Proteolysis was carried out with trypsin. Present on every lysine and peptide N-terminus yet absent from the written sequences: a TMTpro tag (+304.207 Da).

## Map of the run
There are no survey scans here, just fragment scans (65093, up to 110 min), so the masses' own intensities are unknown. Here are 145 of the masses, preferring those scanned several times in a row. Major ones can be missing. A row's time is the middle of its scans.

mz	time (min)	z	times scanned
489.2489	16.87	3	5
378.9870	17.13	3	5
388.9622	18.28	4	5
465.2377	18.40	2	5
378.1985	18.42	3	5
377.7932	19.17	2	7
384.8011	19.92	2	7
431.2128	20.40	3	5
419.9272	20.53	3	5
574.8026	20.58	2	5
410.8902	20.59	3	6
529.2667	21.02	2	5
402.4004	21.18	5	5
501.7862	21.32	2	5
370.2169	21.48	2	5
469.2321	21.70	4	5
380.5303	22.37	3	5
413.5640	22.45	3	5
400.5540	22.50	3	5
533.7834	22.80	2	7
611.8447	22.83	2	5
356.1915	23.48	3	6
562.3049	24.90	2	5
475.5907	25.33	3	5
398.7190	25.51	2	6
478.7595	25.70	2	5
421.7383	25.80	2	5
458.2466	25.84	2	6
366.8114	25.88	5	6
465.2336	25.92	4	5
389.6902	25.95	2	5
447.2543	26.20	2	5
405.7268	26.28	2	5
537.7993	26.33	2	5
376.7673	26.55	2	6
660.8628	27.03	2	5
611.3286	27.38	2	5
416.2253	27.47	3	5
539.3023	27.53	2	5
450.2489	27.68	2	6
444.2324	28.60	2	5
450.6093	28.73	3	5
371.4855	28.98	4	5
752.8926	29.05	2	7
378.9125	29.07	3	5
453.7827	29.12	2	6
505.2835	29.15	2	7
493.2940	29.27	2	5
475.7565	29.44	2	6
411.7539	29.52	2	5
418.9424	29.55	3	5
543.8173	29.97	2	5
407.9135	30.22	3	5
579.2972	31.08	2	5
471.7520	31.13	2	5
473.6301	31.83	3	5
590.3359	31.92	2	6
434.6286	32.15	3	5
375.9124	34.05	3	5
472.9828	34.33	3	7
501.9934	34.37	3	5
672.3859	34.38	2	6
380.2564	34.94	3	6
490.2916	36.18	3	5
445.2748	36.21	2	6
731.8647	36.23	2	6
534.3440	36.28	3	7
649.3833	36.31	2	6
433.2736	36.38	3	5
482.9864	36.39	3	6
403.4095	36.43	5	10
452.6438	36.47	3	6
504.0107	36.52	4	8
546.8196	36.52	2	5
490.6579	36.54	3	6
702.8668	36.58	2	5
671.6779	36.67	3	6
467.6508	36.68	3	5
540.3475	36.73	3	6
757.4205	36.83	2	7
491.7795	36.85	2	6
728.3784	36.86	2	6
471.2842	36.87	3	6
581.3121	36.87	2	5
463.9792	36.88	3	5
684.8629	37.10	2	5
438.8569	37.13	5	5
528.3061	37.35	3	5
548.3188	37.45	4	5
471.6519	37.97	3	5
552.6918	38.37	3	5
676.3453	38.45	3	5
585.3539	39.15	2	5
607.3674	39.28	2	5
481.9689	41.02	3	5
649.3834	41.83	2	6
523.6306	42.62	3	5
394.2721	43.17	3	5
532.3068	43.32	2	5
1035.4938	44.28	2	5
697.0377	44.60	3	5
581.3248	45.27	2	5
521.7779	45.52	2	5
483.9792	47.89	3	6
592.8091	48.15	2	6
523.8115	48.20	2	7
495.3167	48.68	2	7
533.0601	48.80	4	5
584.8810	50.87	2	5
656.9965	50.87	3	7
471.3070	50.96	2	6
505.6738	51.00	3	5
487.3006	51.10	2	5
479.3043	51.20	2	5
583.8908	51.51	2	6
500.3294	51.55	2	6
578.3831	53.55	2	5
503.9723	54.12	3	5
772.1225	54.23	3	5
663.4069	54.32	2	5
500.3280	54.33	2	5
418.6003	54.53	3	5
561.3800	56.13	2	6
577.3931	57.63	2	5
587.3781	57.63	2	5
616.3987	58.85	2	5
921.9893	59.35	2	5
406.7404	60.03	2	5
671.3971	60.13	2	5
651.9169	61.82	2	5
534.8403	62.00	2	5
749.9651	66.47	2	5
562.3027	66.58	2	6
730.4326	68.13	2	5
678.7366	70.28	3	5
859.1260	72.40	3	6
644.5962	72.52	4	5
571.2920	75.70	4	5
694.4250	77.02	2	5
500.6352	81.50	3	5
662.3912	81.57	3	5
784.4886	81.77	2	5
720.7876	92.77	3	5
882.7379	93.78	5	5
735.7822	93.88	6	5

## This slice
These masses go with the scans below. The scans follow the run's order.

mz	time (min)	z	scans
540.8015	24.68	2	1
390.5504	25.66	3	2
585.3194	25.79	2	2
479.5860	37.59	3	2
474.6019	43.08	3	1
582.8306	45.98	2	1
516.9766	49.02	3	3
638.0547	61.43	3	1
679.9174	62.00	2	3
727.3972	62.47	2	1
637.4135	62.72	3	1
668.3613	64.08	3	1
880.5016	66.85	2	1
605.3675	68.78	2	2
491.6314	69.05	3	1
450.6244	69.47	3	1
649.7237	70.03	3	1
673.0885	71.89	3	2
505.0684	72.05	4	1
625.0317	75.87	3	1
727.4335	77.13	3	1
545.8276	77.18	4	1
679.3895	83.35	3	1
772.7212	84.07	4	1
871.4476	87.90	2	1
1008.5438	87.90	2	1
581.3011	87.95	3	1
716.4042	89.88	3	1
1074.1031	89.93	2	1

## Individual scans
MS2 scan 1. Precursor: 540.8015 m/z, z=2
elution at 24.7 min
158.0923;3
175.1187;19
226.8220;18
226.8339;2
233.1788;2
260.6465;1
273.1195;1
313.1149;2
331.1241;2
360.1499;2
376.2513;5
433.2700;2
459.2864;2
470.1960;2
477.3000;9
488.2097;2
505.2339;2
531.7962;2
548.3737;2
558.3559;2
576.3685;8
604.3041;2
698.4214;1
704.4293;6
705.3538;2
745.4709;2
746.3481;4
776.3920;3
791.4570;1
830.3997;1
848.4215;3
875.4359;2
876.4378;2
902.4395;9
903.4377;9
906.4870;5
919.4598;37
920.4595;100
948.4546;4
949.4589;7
Fragment ions:
158.0923	y1-NH3+
175.1187	y1+
273.1195	y2-NH3+
313.1149	int. QSD-H2O
331.1241	int. QSD
360.1499	y3-NH3+
376.2513	b1+
459.2864	b2-H2O+
477.3000	b2+
488.2097	y4-NH3+
505.2339	y4+
531.7962	precursor-H2O++
548.3737	a3+
558.3559	b3-H2O+
576.3685	b3+
604.3041	y5+
704.4293	b4+
705.3538	y6+
791.4570	b5+
906.4870	b6+
Proposed sequence: ATVQSDR, high, 99%

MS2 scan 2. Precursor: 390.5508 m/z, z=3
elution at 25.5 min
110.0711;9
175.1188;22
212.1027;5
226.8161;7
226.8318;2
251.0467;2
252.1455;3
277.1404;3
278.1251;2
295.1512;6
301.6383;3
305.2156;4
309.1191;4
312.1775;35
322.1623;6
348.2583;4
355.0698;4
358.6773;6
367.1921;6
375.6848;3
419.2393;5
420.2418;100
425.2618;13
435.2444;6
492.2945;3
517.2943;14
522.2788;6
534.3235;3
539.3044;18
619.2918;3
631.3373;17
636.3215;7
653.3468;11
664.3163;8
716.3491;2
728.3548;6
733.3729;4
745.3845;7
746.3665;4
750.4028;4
Fragment ions:
110.0711	imm. H
175.1188	y1+
212.1027	int. PN
295.1512	y2-NH3+
305.2156	whole tag
312.1775	y2+
367.1921	y6-NH3++
420.2418	b1+
425.2618	y3+
517.2943	b2+
522.2788	y4-NH3+
539.3044	y4+
631.3373	b3+
636.3215	y5-NH3+
653.3468	y5+
728.3548	b4-NH3+
733.3729	y6-NH3+
745.3845	b4+
750.4028	y6+
Proposed sequence: DPNNIHR, high, 99%

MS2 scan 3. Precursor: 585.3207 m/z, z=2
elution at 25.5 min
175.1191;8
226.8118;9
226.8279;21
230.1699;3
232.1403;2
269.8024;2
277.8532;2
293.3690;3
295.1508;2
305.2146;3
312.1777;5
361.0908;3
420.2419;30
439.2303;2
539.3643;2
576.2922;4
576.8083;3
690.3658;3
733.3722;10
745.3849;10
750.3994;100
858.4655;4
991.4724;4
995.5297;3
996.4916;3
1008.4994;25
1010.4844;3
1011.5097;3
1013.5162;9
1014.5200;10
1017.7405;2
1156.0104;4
Same neutral mass as scan 2, in a different charge state and at about the same time. Shared peaks include that scan's b1+, b4+, y1+, y2+ and y6+.
Fragment ions:
175.1191	y1+
295.1508	y2-NH3+
305.2146	whole tag
312.1777	y2+
420.2419	b1+
439.2303	int. PNNI
576.2922	int. PNNIH
576.8083	precursor-NH3++
733.3722	y6-NH3+
745.3849	b4+
750.3994	y6+
858.4655	b5+
995.5297	b6+
Proposed sequence: DPNNIHR, fairly high, 85%

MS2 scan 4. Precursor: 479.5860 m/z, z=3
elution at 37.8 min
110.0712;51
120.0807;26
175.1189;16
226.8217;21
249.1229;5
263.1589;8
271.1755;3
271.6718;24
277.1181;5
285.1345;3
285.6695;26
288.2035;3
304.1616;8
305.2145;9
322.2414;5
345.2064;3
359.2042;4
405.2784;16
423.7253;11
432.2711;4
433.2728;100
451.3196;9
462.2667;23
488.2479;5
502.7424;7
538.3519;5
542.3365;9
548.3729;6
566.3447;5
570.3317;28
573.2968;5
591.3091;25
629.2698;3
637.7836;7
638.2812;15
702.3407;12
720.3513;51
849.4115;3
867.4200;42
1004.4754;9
Fragment ions:
110.0712	imm. H
120.0807	imm. F
175.1189	y1+
249.1229	int. FE-CO
271.1755	y2-NH3+
277.1181	int. FE
285.1345	int. HF
285.6695	b2++
288.2035	y2+
305.2145	whole tag
359.2042	b3++
405.2784	a1+
423.7253	b4++
433.2728	b1+
462.2667	y4+
488.2479	b5++
502.7424	y8++
542.3365	a2+
570.3317	b2+
573.2968	y5-H2O+
591.3091	y5+
702.3407	y6-H2O+
720.3513	y6+
849.4115	y7-H2O+
867.4200	y7+
1004.4754	y8+
Proposed sequence: QHFEESSLR, high, 99%

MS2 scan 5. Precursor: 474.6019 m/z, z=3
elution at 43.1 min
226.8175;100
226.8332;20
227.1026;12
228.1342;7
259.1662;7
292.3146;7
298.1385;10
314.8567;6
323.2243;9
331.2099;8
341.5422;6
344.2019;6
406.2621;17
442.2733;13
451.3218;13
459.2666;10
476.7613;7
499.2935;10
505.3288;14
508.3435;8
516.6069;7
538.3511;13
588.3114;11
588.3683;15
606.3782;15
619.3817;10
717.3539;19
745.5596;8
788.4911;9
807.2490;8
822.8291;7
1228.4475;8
Fragment ions:
331.2099	y3+
406.2621	b1+
459.2666	y4+
505.3288	b2+
588.3114	y5+
588.3683	b3-H2O+
606.3782	b3+
717.3539	y6+
Proposed sequence: TVTVEEQGVR, high, 99%

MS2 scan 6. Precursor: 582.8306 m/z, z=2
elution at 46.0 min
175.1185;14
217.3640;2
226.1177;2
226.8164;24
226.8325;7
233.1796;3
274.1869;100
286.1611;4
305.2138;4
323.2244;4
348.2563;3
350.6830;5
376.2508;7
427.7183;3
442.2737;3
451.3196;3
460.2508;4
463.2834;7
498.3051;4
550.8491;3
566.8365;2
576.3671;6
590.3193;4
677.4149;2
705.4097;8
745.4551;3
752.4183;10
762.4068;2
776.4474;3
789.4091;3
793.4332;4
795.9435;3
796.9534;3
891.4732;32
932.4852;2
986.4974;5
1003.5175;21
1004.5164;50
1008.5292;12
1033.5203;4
Fragment ions:
175.1185	y1+
274.1869	y2+
305.2138	whole tag
348.2563	a1+
376.2508	b1+
460.2508	y4+
463.2834	b2+
576.3671	b3+
677.4149	a4+
705.4097	b4+
776.4474	b5+
789.4091	y7+
891.4732	b6+
Proposed sequence: ASLEAN[+0.9840]VR, high, 99%

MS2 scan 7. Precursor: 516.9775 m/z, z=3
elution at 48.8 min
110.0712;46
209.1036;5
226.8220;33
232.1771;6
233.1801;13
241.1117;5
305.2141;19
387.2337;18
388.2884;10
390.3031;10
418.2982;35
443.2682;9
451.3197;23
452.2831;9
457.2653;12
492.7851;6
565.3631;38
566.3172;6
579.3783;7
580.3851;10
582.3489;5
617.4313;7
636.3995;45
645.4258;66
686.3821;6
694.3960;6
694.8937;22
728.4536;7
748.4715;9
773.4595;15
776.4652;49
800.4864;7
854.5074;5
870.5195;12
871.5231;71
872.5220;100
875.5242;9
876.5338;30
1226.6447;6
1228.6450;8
Fragment ions:
110.0712	imm. H
209.1036	int. HA
305.2141	whole tag
387.2337	y4++
390.3031	a1+
418.2982	b1+
451.3197	y1+
457.2653	b5++
492.7851	b6++
565.3631	y2+
566.3172	y7++
617.4313	a3+
636.3995	y3+
645.4258	b3+
748.4715	a4+
773.4595	y4+
776.4652	b4+
Proposed sequence: IVQMHANK, high, 99%

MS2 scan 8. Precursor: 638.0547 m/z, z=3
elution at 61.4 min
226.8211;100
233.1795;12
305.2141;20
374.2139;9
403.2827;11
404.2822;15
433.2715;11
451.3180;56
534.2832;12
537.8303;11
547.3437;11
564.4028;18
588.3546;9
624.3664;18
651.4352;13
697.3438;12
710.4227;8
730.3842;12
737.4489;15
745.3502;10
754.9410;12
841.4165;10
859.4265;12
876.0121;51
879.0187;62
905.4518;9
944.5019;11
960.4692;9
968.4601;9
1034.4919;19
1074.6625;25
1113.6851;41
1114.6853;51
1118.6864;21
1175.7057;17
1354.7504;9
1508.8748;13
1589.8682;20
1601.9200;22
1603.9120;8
Fragment ions:
305.2141	whole tag
403.2827	y4++
404.2822	b1+
537.8303	y7++
588.3546	y8++
624.3664	b3+
737.4489	b4+
754.9410	y11++
1074.6625	y7+
1175.7057	y8+
1508.8748	y11+
Proposed sequence: VGYLTPGDKVVR, fairly high, 90%

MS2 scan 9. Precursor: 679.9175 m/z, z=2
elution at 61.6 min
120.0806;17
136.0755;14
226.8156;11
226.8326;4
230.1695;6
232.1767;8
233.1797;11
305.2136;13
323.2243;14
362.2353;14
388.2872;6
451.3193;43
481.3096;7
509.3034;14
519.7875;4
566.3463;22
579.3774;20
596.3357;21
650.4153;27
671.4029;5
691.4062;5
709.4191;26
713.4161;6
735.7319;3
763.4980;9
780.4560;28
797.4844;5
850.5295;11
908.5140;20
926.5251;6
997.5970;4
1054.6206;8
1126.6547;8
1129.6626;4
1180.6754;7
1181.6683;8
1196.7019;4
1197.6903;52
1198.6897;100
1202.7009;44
Fragment ions:
120.0806	imm. F
305.2136	whole tag
362.2353	b1+
451.3193	y1+
481.3096	a2+
509.3034	b2+
579.3774	y2+
596.3357	b3+
650.4153	y3+
671.4029	precursor-NH3++
691.4062	b4-H2O+
709.4191	b4+
763.4980	y4+
780.4560	b5+
850.5295	y5+
908.5140	b6+
997.5970	y6+
Proposed sequence: GFSLAQK, high, 99%

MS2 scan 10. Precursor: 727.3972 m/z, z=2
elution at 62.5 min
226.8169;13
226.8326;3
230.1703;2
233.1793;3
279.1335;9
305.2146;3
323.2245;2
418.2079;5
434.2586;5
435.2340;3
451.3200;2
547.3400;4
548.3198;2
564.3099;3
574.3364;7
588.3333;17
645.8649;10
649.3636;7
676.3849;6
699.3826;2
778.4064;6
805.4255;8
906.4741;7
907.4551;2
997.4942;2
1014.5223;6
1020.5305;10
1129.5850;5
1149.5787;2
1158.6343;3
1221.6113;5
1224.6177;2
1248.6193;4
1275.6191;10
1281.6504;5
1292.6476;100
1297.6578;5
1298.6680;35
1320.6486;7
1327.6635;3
Fragment ions:
279.1335	y2+
305.2146	whole tag
418.2079	y3-NH3+
434.2586	b1+
435.2340	y3+
547.3400	b2+
548.3198	y4+
588.3333	b7++
649.3636	y5+
676.3849	b3+
778.4064	y6+
805.4255	b4+
906.4741	b5+
907.4551	y7+
1020.5305	y8+
1158.6343	b7-NH3+
Proposed sequence: ELEETIRPY, high, 99%

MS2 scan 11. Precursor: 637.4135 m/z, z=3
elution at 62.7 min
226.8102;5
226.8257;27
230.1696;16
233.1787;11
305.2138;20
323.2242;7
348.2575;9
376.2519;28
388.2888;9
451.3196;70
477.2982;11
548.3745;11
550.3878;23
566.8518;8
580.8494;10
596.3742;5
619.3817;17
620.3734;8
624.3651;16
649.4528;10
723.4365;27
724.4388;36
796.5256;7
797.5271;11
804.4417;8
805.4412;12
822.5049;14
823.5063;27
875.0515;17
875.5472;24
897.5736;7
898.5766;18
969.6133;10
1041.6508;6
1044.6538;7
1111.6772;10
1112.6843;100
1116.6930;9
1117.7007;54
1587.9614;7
Fragment ions:
305.2138	whole tag
451.3196	y1+
1116.6930	b5-NH3+
Proposed sequence: GEKPLAAALK, very low, 35% or AIRKAYFK with an M+1 precursor, very low, 5%
The fragments do not clearly separate these candidates.

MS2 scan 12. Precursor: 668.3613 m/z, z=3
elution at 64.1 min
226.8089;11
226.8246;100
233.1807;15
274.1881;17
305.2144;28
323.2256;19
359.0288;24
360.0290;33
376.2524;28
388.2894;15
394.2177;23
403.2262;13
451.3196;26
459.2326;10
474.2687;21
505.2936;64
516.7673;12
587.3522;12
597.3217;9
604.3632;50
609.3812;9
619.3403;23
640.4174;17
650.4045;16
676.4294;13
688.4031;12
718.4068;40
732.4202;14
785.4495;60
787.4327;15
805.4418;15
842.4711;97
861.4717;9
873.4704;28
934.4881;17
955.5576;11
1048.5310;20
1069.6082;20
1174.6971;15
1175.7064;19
Fragment ions:
274.1881	y2+
305.2144	whole tag
376.2524	b1+
403.2262	y3+
474.2687	y4+
505.2936	b2+
587.3522	y5+
604.3632	b3+
688.4031	y6+
718.4068	b4+
785.4495	y7+
787.4327	b5-H2O+
805.4418	b5+
842.4711	y8+
934.4881	b6+
955.5576	y9+
1048.5310	b7+
1069.6082	y10+
Proposed sequence: AEVNSENLGPTLAEVR, high, 99%

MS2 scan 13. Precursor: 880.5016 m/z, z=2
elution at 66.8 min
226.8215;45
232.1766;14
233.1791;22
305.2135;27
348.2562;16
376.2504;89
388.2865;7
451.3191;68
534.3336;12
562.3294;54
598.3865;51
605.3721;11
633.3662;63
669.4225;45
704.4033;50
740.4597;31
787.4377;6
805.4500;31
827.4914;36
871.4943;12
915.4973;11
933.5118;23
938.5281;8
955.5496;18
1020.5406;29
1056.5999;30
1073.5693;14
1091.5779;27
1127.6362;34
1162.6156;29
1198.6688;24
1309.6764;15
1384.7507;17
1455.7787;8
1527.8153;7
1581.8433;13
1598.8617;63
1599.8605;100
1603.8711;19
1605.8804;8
Fragment ions:
305.2135	whole tag
348.2562	a1+
376.2504	b1+
451.3191	y1+
534.3336	a2+
562.3294	b2+
598.3865	y2+
605.3721	a3+
633.3662	b3+
669.4225	y3+
704.4033	b4+
740.4597	y4+
787.4377	b5-H2O+
805.4500	b5+
827.4914	y5+
871.4943	precursor-H2O++
915.4973	b6-H2O+
933.5118	b6+
938.5281	y6-NH3+
955.5496	y6+
1020.5406	b7+
1056.5999	y7+
1073.5693	b8-H2O+
1091.5779	b8+
1127.6362	y8+
1162.6156	b9+
1198.6688	y9+
1309.6764	b10+
1384.7507	y10+
Proposed sequence: AWAATQSAAFK, high, 99%

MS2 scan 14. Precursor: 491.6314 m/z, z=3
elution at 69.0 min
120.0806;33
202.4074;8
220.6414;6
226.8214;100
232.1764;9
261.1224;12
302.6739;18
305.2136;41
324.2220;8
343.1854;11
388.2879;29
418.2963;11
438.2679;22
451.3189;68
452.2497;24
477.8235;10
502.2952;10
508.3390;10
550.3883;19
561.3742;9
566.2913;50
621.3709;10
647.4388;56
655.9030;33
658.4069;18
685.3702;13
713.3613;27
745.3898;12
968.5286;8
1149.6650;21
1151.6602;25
Fragment ions:
120.0806	imm. F
305.2136	whole tag
324.2220	y3++
451.3189	y1+
452.2497	b1+
502.2952	b2-CH4SO+
550.3883	y2+
566.2913	b2+
647.4388	y3+
685.3702	a3+
713.3613	b3+
Proposed sequence: M[+15.9949]NFLPVK, high, 99%

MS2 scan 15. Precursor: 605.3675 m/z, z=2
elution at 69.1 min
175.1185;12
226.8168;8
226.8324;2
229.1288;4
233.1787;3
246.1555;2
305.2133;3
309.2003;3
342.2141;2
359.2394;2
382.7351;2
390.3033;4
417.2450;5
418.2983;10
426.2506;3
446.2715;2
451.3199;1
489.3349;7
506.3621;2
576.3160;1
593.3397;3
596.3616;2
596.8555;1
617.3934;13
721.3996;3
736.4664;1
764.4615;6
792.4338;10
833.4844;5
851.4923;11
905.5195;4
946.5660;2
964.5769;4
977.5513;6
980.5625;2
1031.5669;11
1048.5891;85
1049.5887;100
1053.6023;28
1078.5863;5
Fragment ions:
175.1185	y1+
229.1288	y2-NH3+
246.1555	y2+
305.2133	whole tag
342.2141	y3-NH3+
359.2394	y3+
390.3033	a1+
418.2983	b1+
446.2715	y4+
489.3349	b2+
576.3160	y5-NH3+
593.3397	y5+
596.3616	precursor-H2O++
596.8555	precursor-NH3++
617.3934	b3+
721.3996	y6+
736.4664	a4+
764.4615	b4+
792.4338	y7+
833.4844	b5-H2O+
851.4923	b5+
946.5660	b6-H2O+
964.5769	b6+
Proposed sequence: LAQFSLAR, high, 99%

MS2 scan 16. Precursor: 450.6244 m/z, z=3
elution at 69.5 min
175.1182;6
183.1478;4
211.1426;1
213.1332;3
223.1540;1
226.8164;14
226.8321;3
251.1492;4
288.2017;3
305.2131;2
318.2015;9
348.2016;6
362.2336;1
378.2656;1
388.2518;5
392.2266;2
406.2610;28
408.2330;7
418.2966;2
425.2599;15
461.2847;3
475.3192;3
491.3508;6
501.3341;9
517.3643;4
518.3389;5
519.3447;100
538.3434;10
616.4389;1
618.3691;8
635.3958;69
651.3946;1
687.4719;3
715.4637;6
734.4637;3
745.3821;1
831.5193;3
Fragment ions:
175.1182	y1+
183.1478	int. LP-CO
211.1426	int. LP
213.1332	y3++
223.1540	int. LH-CO
251.1492	int. LH
288.2017	y2+
305.2131	whole tag
318.2015	y5++
348.2016	int. PLH
378.2656	a1+
406.2610	b1+
408.2330	y3-NH3+
425.2599	y3+
461.2847	int. PLHL
491.3508	a2+
501.3341	b2-H2O+
519.3447	b2+
538.3434	y4+
618.3691	y5-NH3+
635.3958	y5+
687.4719	a4+
715.4637	b4+
734.4637	y6+
831.5193	y7+
Proposed sequence: TLPVPLHLR, high, 99%

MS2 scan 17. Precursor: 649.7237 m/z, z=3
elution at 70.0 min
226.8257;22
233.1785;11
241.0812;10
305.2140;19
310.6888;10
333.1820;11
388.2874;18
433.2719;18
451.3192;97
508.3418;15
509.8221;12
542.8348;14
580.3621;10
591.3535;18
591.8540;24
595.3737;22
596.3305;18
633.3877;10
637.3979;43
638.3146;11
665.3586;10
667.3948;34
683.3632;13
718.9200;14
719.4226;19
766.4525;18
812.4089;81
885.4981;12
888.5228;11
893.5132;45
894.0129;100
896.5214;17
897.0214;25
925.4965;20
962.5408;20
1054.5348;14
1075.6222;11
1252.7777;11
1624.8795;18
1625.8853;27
Fragment ions:
305.2140	whole tag
451.3192	y1+
509.8221	b6++
667.3948	y3+
888.5228	b5-NH3+
Proposed sequence: M[+15.9949]ARILIVYESK, very low, 30%

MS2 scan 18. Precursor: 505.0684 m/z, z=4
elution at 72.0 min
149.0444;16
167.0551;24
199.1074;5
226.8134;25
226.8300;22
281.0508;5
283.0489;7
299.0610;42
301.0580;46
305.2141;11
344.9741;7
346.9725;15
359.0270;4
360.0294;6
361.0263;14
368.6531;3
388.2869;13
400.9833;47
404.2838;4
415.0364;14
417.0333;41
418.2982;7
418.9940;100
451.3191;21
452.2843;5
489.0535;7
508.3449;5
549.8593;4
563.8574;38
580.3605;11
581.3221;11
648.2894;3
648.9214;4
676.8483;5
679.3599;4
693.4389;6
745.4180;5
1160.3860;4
Fragment ions:
305.2141	whole tag
451.3191	y1+
452.2843	b1+
563.8574	b4++
580.3605	y2+
581.3221	b2+
693.4389	y3+
Proposed sequence: FELKPTLEK, fairly high, 90%

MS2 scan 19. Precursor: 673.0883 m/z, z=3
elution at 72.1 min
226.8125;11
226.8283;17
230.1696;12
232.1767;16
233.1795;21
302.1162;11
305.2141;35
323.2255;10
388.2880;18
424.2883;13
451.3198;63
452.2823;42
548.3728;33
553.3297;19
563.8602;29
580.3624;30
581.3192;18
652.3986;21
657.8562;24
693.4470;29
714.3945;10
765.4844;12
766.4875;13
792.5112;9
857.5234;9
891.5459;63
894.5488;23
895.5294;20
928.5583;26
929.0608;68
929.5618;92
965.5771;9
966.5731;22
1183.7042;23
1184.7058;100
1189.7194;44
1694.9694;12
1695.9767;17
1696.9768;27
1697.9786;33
The same neutral mass as scan 18, in a different charge state and at about the same time. Shared peaks include that scan's b1+, b2+, b4++, y1+, y2+ and y3+.
Fragment ions:
305.2141	whole tag
424.2883	a1+
451.3198	y1+
452.2823	b1+
553.3297	a2+
563.8602	b4++
580.3624	y2+
581.3192	b2+
693.4470	y3+
891.5459	y5+
Proposed sequence: FELKPTLEK, high, 99%

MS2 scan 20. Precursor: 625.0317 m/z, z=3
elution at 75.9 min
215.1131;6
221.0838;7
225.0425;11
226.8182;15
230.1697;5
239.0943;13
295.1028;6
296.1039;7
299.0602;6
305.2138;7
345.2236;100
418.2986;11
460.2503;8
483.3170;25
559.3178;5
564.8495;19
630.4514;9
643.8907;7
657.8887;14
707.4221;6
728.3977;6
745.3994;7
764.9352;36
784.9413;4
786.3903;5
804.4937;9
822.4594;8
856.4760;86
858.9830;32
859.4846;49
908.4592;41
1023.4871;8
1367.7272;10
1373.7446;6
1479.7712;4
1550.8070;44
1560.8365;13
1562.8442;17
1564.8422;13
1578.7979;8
Fragment ions:
215.1131	y2-NH3+
305.2138	whole tag
345.2236	y3+
418.2986	b1+
460.2503	y4+
483.3170	b3++
559.3178	y5+
564.8495	b4++
657.8887	b5++
707.4221	b6++
728.3977	y9++
745.3994	y6+
764.9352	b7++
908.4592	y7+
1023.4871	y8+
Proposed sequence: LKDYWVDIGR, high, 99%

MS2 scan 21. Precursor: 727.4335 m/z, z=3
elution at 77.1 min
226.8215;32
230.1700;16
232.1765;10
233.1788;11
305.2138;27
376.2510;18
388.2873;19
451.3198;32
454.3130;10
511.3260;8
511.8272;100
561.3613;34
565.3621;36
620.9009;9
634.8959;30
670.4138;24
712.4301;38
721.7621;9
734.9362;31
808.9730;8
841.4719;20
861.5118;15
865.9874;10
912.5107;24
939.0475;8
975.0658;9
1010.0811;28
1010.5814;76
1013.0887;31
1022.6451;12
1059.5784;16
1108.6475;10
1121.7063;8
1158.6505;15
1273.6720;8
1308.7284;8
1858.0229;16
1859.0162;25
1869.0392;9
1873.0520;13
Fragment ions:
305.2138	whole tag
376.2510	b1+
451.3198	y1+
454.3130	b3++
511.8272	b4++
561.3613	b5++
565.3621	y2+
634.8959	b6++
670.4138	b7++
712.4301	y3+
721.7621	precursor-NH3+++
734.9362	b8++
841.4719	y4+
912.5107	y5+
1022.6451	b4+
1059.5784	y6+
1121.7063	b5+
1158.6505	y7+
1273.6720	y8+
Proposed sequence: AKVDVFAEFNK, high, 99%

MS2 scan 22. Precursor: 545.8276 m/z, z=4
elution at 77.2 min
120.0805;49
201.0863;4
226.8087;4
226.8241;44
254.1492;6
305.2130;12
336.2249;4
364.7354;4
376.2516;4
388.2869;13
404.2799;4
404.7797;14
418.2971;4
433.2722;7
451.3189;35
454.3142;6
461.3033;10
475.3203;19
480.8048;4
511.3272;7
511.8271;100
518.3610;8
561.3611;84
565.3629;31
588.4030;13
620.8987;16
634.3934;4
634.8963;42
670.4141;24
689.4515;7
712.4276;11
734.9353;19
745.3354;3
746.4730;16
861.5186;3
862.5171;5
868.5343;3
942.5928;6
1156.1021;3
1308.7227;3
Same neutral mass as scan 21, in a different charge state and at about the same time. Recurring here: that scan's b4++, b5++, b6++, b7++, b8++, y1+, y2+ and y3+.
Fragment ions:
120.0805	imm. F
201.0863	int. AE
305.2130	whole tag
376.2516	b1+
404.7797	b2++
451.3189	y1+
454.3142	b3++
511.8271	b4++
561.3611	b5++
565.3629	y2+
634.8963	b6++
670.4141	b7++
712.4276	y3+
734.9353	b8++
746.4730	int. KVDV
Proposed sequence: AKVDVFAEFNK, high, 99%

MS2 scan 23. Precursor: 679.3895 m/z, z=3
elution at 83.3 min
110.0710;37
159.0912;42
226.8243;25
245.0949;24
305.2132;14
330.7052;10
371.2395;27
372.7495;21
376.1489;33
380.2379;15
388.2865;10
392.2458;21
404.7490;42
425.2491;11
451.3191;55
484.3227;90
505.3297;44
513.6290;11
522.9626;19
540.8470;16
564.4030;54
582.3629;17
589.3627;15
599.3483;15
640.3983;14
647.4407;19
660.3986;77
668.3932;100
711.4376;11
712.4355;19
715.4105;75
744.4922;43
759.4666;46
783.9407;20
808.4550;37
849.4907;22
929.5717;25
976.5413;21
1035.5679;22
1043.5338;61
Fragment ions:
305.2132	whole tag
582.3629	y2+
589.3627	b3+
660.3986	b4+
759.4666	b5+
808.4550	y4+
929.5717	b7+
976.5413	y6+
Proposed sequence: NGLAVLGMPAPEKM, high, 99%

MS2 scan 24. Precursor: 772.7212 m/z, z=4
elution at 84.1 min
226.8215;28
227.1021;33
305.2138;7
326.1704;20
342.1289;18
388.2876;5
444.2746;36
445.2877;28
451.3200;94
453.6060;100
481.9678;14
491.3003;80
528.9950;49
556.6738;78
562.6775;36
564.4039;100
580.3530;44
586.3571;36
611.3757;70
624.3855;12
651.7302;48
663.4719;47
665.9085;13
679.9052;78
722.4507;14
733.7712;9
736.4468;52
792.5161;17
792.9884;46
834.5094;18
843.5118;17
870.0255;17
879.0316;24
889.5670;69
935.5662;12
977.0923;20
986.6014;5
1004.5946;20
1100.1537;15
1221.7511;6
Fragment ions:
227.1021	int. PE
305.2138	whole tag
326.1704	int. IDP
342.1289	int. DPE
445.2877	y5++
451.3200	y1+
453.6060	b7+++
491.3003	b8+++
528.9950	b9+++
562.6775	b10+++
564.4039	y2+
586.3571	b11+++
611.3757	b6++
663.4719	y3+
679.9052	b7++
733.7712	b15+++
736.4468	b8++
792.5161	y4+
792.9884	b9++
834.5094	b10-H2O++
843.5118	b10++
870.0255	b11-H2O++
879.0316	b11++
889.5670	y5+
935.5662	b12++
977.0923	b13-H2O++
1004.5946	y6+
1100.1537	b15++
1221.7511	b6+
Proposed sequence: VKVNGDHLITALTIDPEVLK, high, 99%

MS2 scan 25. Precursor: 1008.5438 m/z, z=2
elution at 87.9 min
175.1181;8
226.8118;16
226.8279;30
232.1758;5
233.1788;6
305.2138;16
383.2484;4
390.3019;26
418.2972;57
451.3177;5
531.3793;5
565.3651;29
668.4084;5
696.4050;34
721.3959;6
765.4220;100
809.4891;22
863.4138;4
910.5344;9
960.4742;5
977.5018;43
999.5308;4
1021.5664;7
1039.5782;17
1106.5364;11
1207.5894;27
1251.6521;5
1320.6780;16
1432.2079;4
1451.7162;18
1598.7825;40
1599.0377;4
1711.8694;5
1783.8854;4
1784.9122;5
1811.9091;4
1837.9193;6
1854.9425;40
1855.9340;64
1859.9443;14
Fragment ions:
175.1181	y1+
305.2138	whole tag
390.3019	a1+
418.2972	b1+
565.3651	b2+
668.4084	a3+
696.4050	b3+
765.4220	y7+
809.4891	b4+
910.5344	b5+
960.4742	y9-NH3+
977.5018	y9+
999.5308	precursor-H2O++
1021.5664	b6-H2O+
1039.5782	b6+
1106.5364	y10+
1207.5894	y11+
1251.6521	b8+
1320.6780	y12+
1451.7162	y13+
1598.7825	y14+
Proposed sequence: IFMITEPDGTFITAR, high, 99%

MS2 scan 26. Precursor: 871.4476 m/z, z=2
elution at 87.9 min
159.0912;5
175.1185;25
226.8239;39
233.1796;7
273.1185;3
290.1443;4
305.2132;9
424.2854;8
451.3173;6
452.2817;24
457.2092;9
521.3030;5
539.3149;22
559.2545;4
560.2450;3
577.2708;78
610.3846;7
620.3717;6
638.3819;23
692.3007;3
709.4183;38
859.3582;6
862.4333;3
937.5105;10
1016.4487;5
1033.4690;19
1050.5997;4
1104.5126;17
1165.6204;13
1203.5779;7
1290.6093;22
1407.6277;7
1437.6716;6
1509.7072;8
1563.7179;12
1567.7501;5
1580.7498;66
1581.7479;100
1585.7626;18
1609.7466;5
Fragment ions:
159.0912	imm. W
175.1185	y1+
273.1185	y2-NH3+
290.1443	y2+
305.2132	whole tag
424.2854	a1+
452.2817	b1+
457.2092	int. PMLD
521.3030	b2-H2O+
539.3149	b2+
560.2450	y4-NH3+
577.2708	y4+
610.3846	a3+
620.3717	b3-H2O+
638.3819	b3+
692.3007	y5+
709.4183	b4+
862.4333	precursor-H2O++
937.5105	b6+
1016.4487	y8-NH3+
1033.4690	y8+
1050.5997	b7+
1104.5126	y9+
1165.6204	b8+
1203.5779	y10+
1290.6093	y11+
Proposed sequence: FSVAPMLDWTDR, high, 99%

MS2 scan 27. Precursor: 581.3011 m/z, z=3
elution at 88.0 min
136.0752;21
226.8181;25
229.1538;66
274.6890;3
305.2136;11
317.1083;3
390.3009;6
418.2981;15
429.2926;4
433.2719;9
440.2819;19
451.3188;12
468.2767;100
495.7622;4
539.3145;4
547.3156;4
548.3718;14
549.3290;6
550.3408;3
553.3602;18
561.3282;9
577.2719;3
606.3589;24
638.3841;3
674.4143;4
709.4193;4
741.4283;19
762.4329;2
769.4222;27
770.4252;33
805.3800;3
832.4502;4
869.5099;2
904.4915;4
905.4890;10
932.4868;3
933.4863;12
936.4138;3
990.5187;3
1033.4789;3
Same neutral mass as scan 26, at another charge and at about the same time. The peaks in common include that scan's b2+, b3+, b4+, y4+ and y8+.
Fragment ions:
305.2136	whole tag
539.3145	b2+
577.2719	y4+
638.3841	b3+
709.4193	b4+
805.3800	y6+
936.4138	y7+
1033.4789	y8+
Proposed sequence: FSVAPMLDWTDR, fairly high, 90%

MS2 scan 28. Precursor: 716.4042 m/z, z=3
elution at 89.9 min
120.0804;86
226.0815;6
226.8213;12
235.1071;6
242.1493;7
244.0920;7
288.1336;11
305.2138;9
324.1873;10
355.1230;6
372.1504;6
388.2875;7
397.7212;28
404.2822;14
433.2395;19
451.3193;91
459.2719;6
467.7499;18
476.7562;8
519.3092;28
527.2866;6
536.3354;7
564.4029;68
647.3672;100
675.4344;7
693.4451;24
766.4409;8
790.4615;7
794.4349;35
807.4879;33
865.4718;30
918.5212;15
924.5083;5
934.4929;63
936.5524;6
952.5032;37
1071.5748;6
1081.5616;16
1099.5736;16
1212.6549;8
Fragment ions:
120.0804	imm. F
235.1071	int. SF
242.1493	int. LQ
244.0920	int. DQ
305.2138	whole tag
372.1504	int. QNE
404.2822	b1+
451.3193	y1+
459.2719	y5-H2O++
519.3092	b2+
564.4029	y2+
647.3672	b3+
675.4344	y3-H2O+
693.4451	y3+
766.4409	a4+
790.4615	y4-NH3+
794.4349	b4+
807.4879	y4+
865.4718	b5+
918.5212	y5-NH3+
924.5083	a6+
934.4929	b6-H2O+
952.5032	b6+
1071.5748	a7+
1081.5616	b7-H2O+
1099.5736	b7+
1212.6549	b8+
Proposed sequence: VDQFASFLQNELK, high, 99%

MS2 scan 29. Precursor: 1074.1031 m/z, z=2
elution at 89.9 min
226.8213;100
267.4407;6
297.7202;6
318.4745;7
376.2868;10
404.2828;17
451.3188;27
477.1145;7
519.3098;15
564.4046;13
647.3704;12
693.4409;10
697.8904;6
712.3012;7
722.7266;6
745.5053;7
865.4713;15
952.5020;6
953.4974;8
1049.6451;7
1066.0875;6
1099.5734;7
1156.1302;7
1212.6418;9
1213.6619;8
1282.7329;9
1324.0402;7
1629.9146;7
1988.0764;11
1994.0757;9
Same neutral mass as scan 28, at another charge and at about the same time. Recurring here: scan 28's b2+, b3+, b5+, b6+, b7+, y1+, y2+ and y3+.
Fragment ions:
376.2868	a1+
404.2828	b1+
451.3188	y1+
519.3098	b2+
564.4046	y2+
647.3704	b3+
693.4409	y3+
865.4713	b5+
952.5020	b6+
1099.5734	b7+
1282.7329	y8+
Proposed sequence: VDQFASFLQNELK, high, 99%

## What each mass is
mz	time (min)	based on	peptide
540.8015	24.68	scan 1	ATVQSDR
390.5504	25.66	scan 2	DPNNIHR
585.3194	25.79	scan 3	DPNNIHR
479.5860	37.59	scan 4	QHFEESSLR
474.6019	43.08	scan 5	TVTVEEQGVR
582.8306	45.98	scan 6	ASLEAN[+0.9840]VR
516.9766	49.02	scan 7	IVQMHANK
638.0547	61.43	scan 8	VGYLTPGDKVVR
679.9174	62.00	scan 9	GFSLAQK
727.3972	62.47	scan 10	ELEETIRPY
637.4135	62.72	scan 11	GEKPLAAALK (only a guess)
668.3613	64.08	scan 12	AEVNSENLGPTLAEVR
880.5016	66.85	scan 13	AWAATQSAAFK
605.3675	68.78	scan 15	LAQFSLAR
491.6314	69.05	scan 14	M[+15.9949]NFLPVK
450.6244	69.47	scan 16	TLPVPLHLR
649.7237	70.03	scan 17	M[+15.9949]ARILIVYESK (only a guess)
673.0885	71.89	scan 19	FELKPTLEK
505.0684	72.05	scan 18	FELKPTLEK
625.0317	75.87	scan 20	LKDYWVDIGR
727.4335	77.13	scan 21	AKVDVFAEFNK
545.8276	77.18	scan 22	AKVDVFAEFNK
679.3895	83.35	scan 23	NGLAVLGMPAPEKM
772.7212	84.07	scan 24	VKVNGDHLITALTIDPEVLK
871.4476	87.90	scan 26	FSVAPMLDWTDR
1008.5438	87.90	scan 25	IFMITEPDGTFITAR
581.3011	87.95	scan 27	FSVAPMLDWTDR
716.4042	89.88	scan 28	VDQFASFLQNELK
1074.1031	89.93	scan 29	VDQFASFLQNELK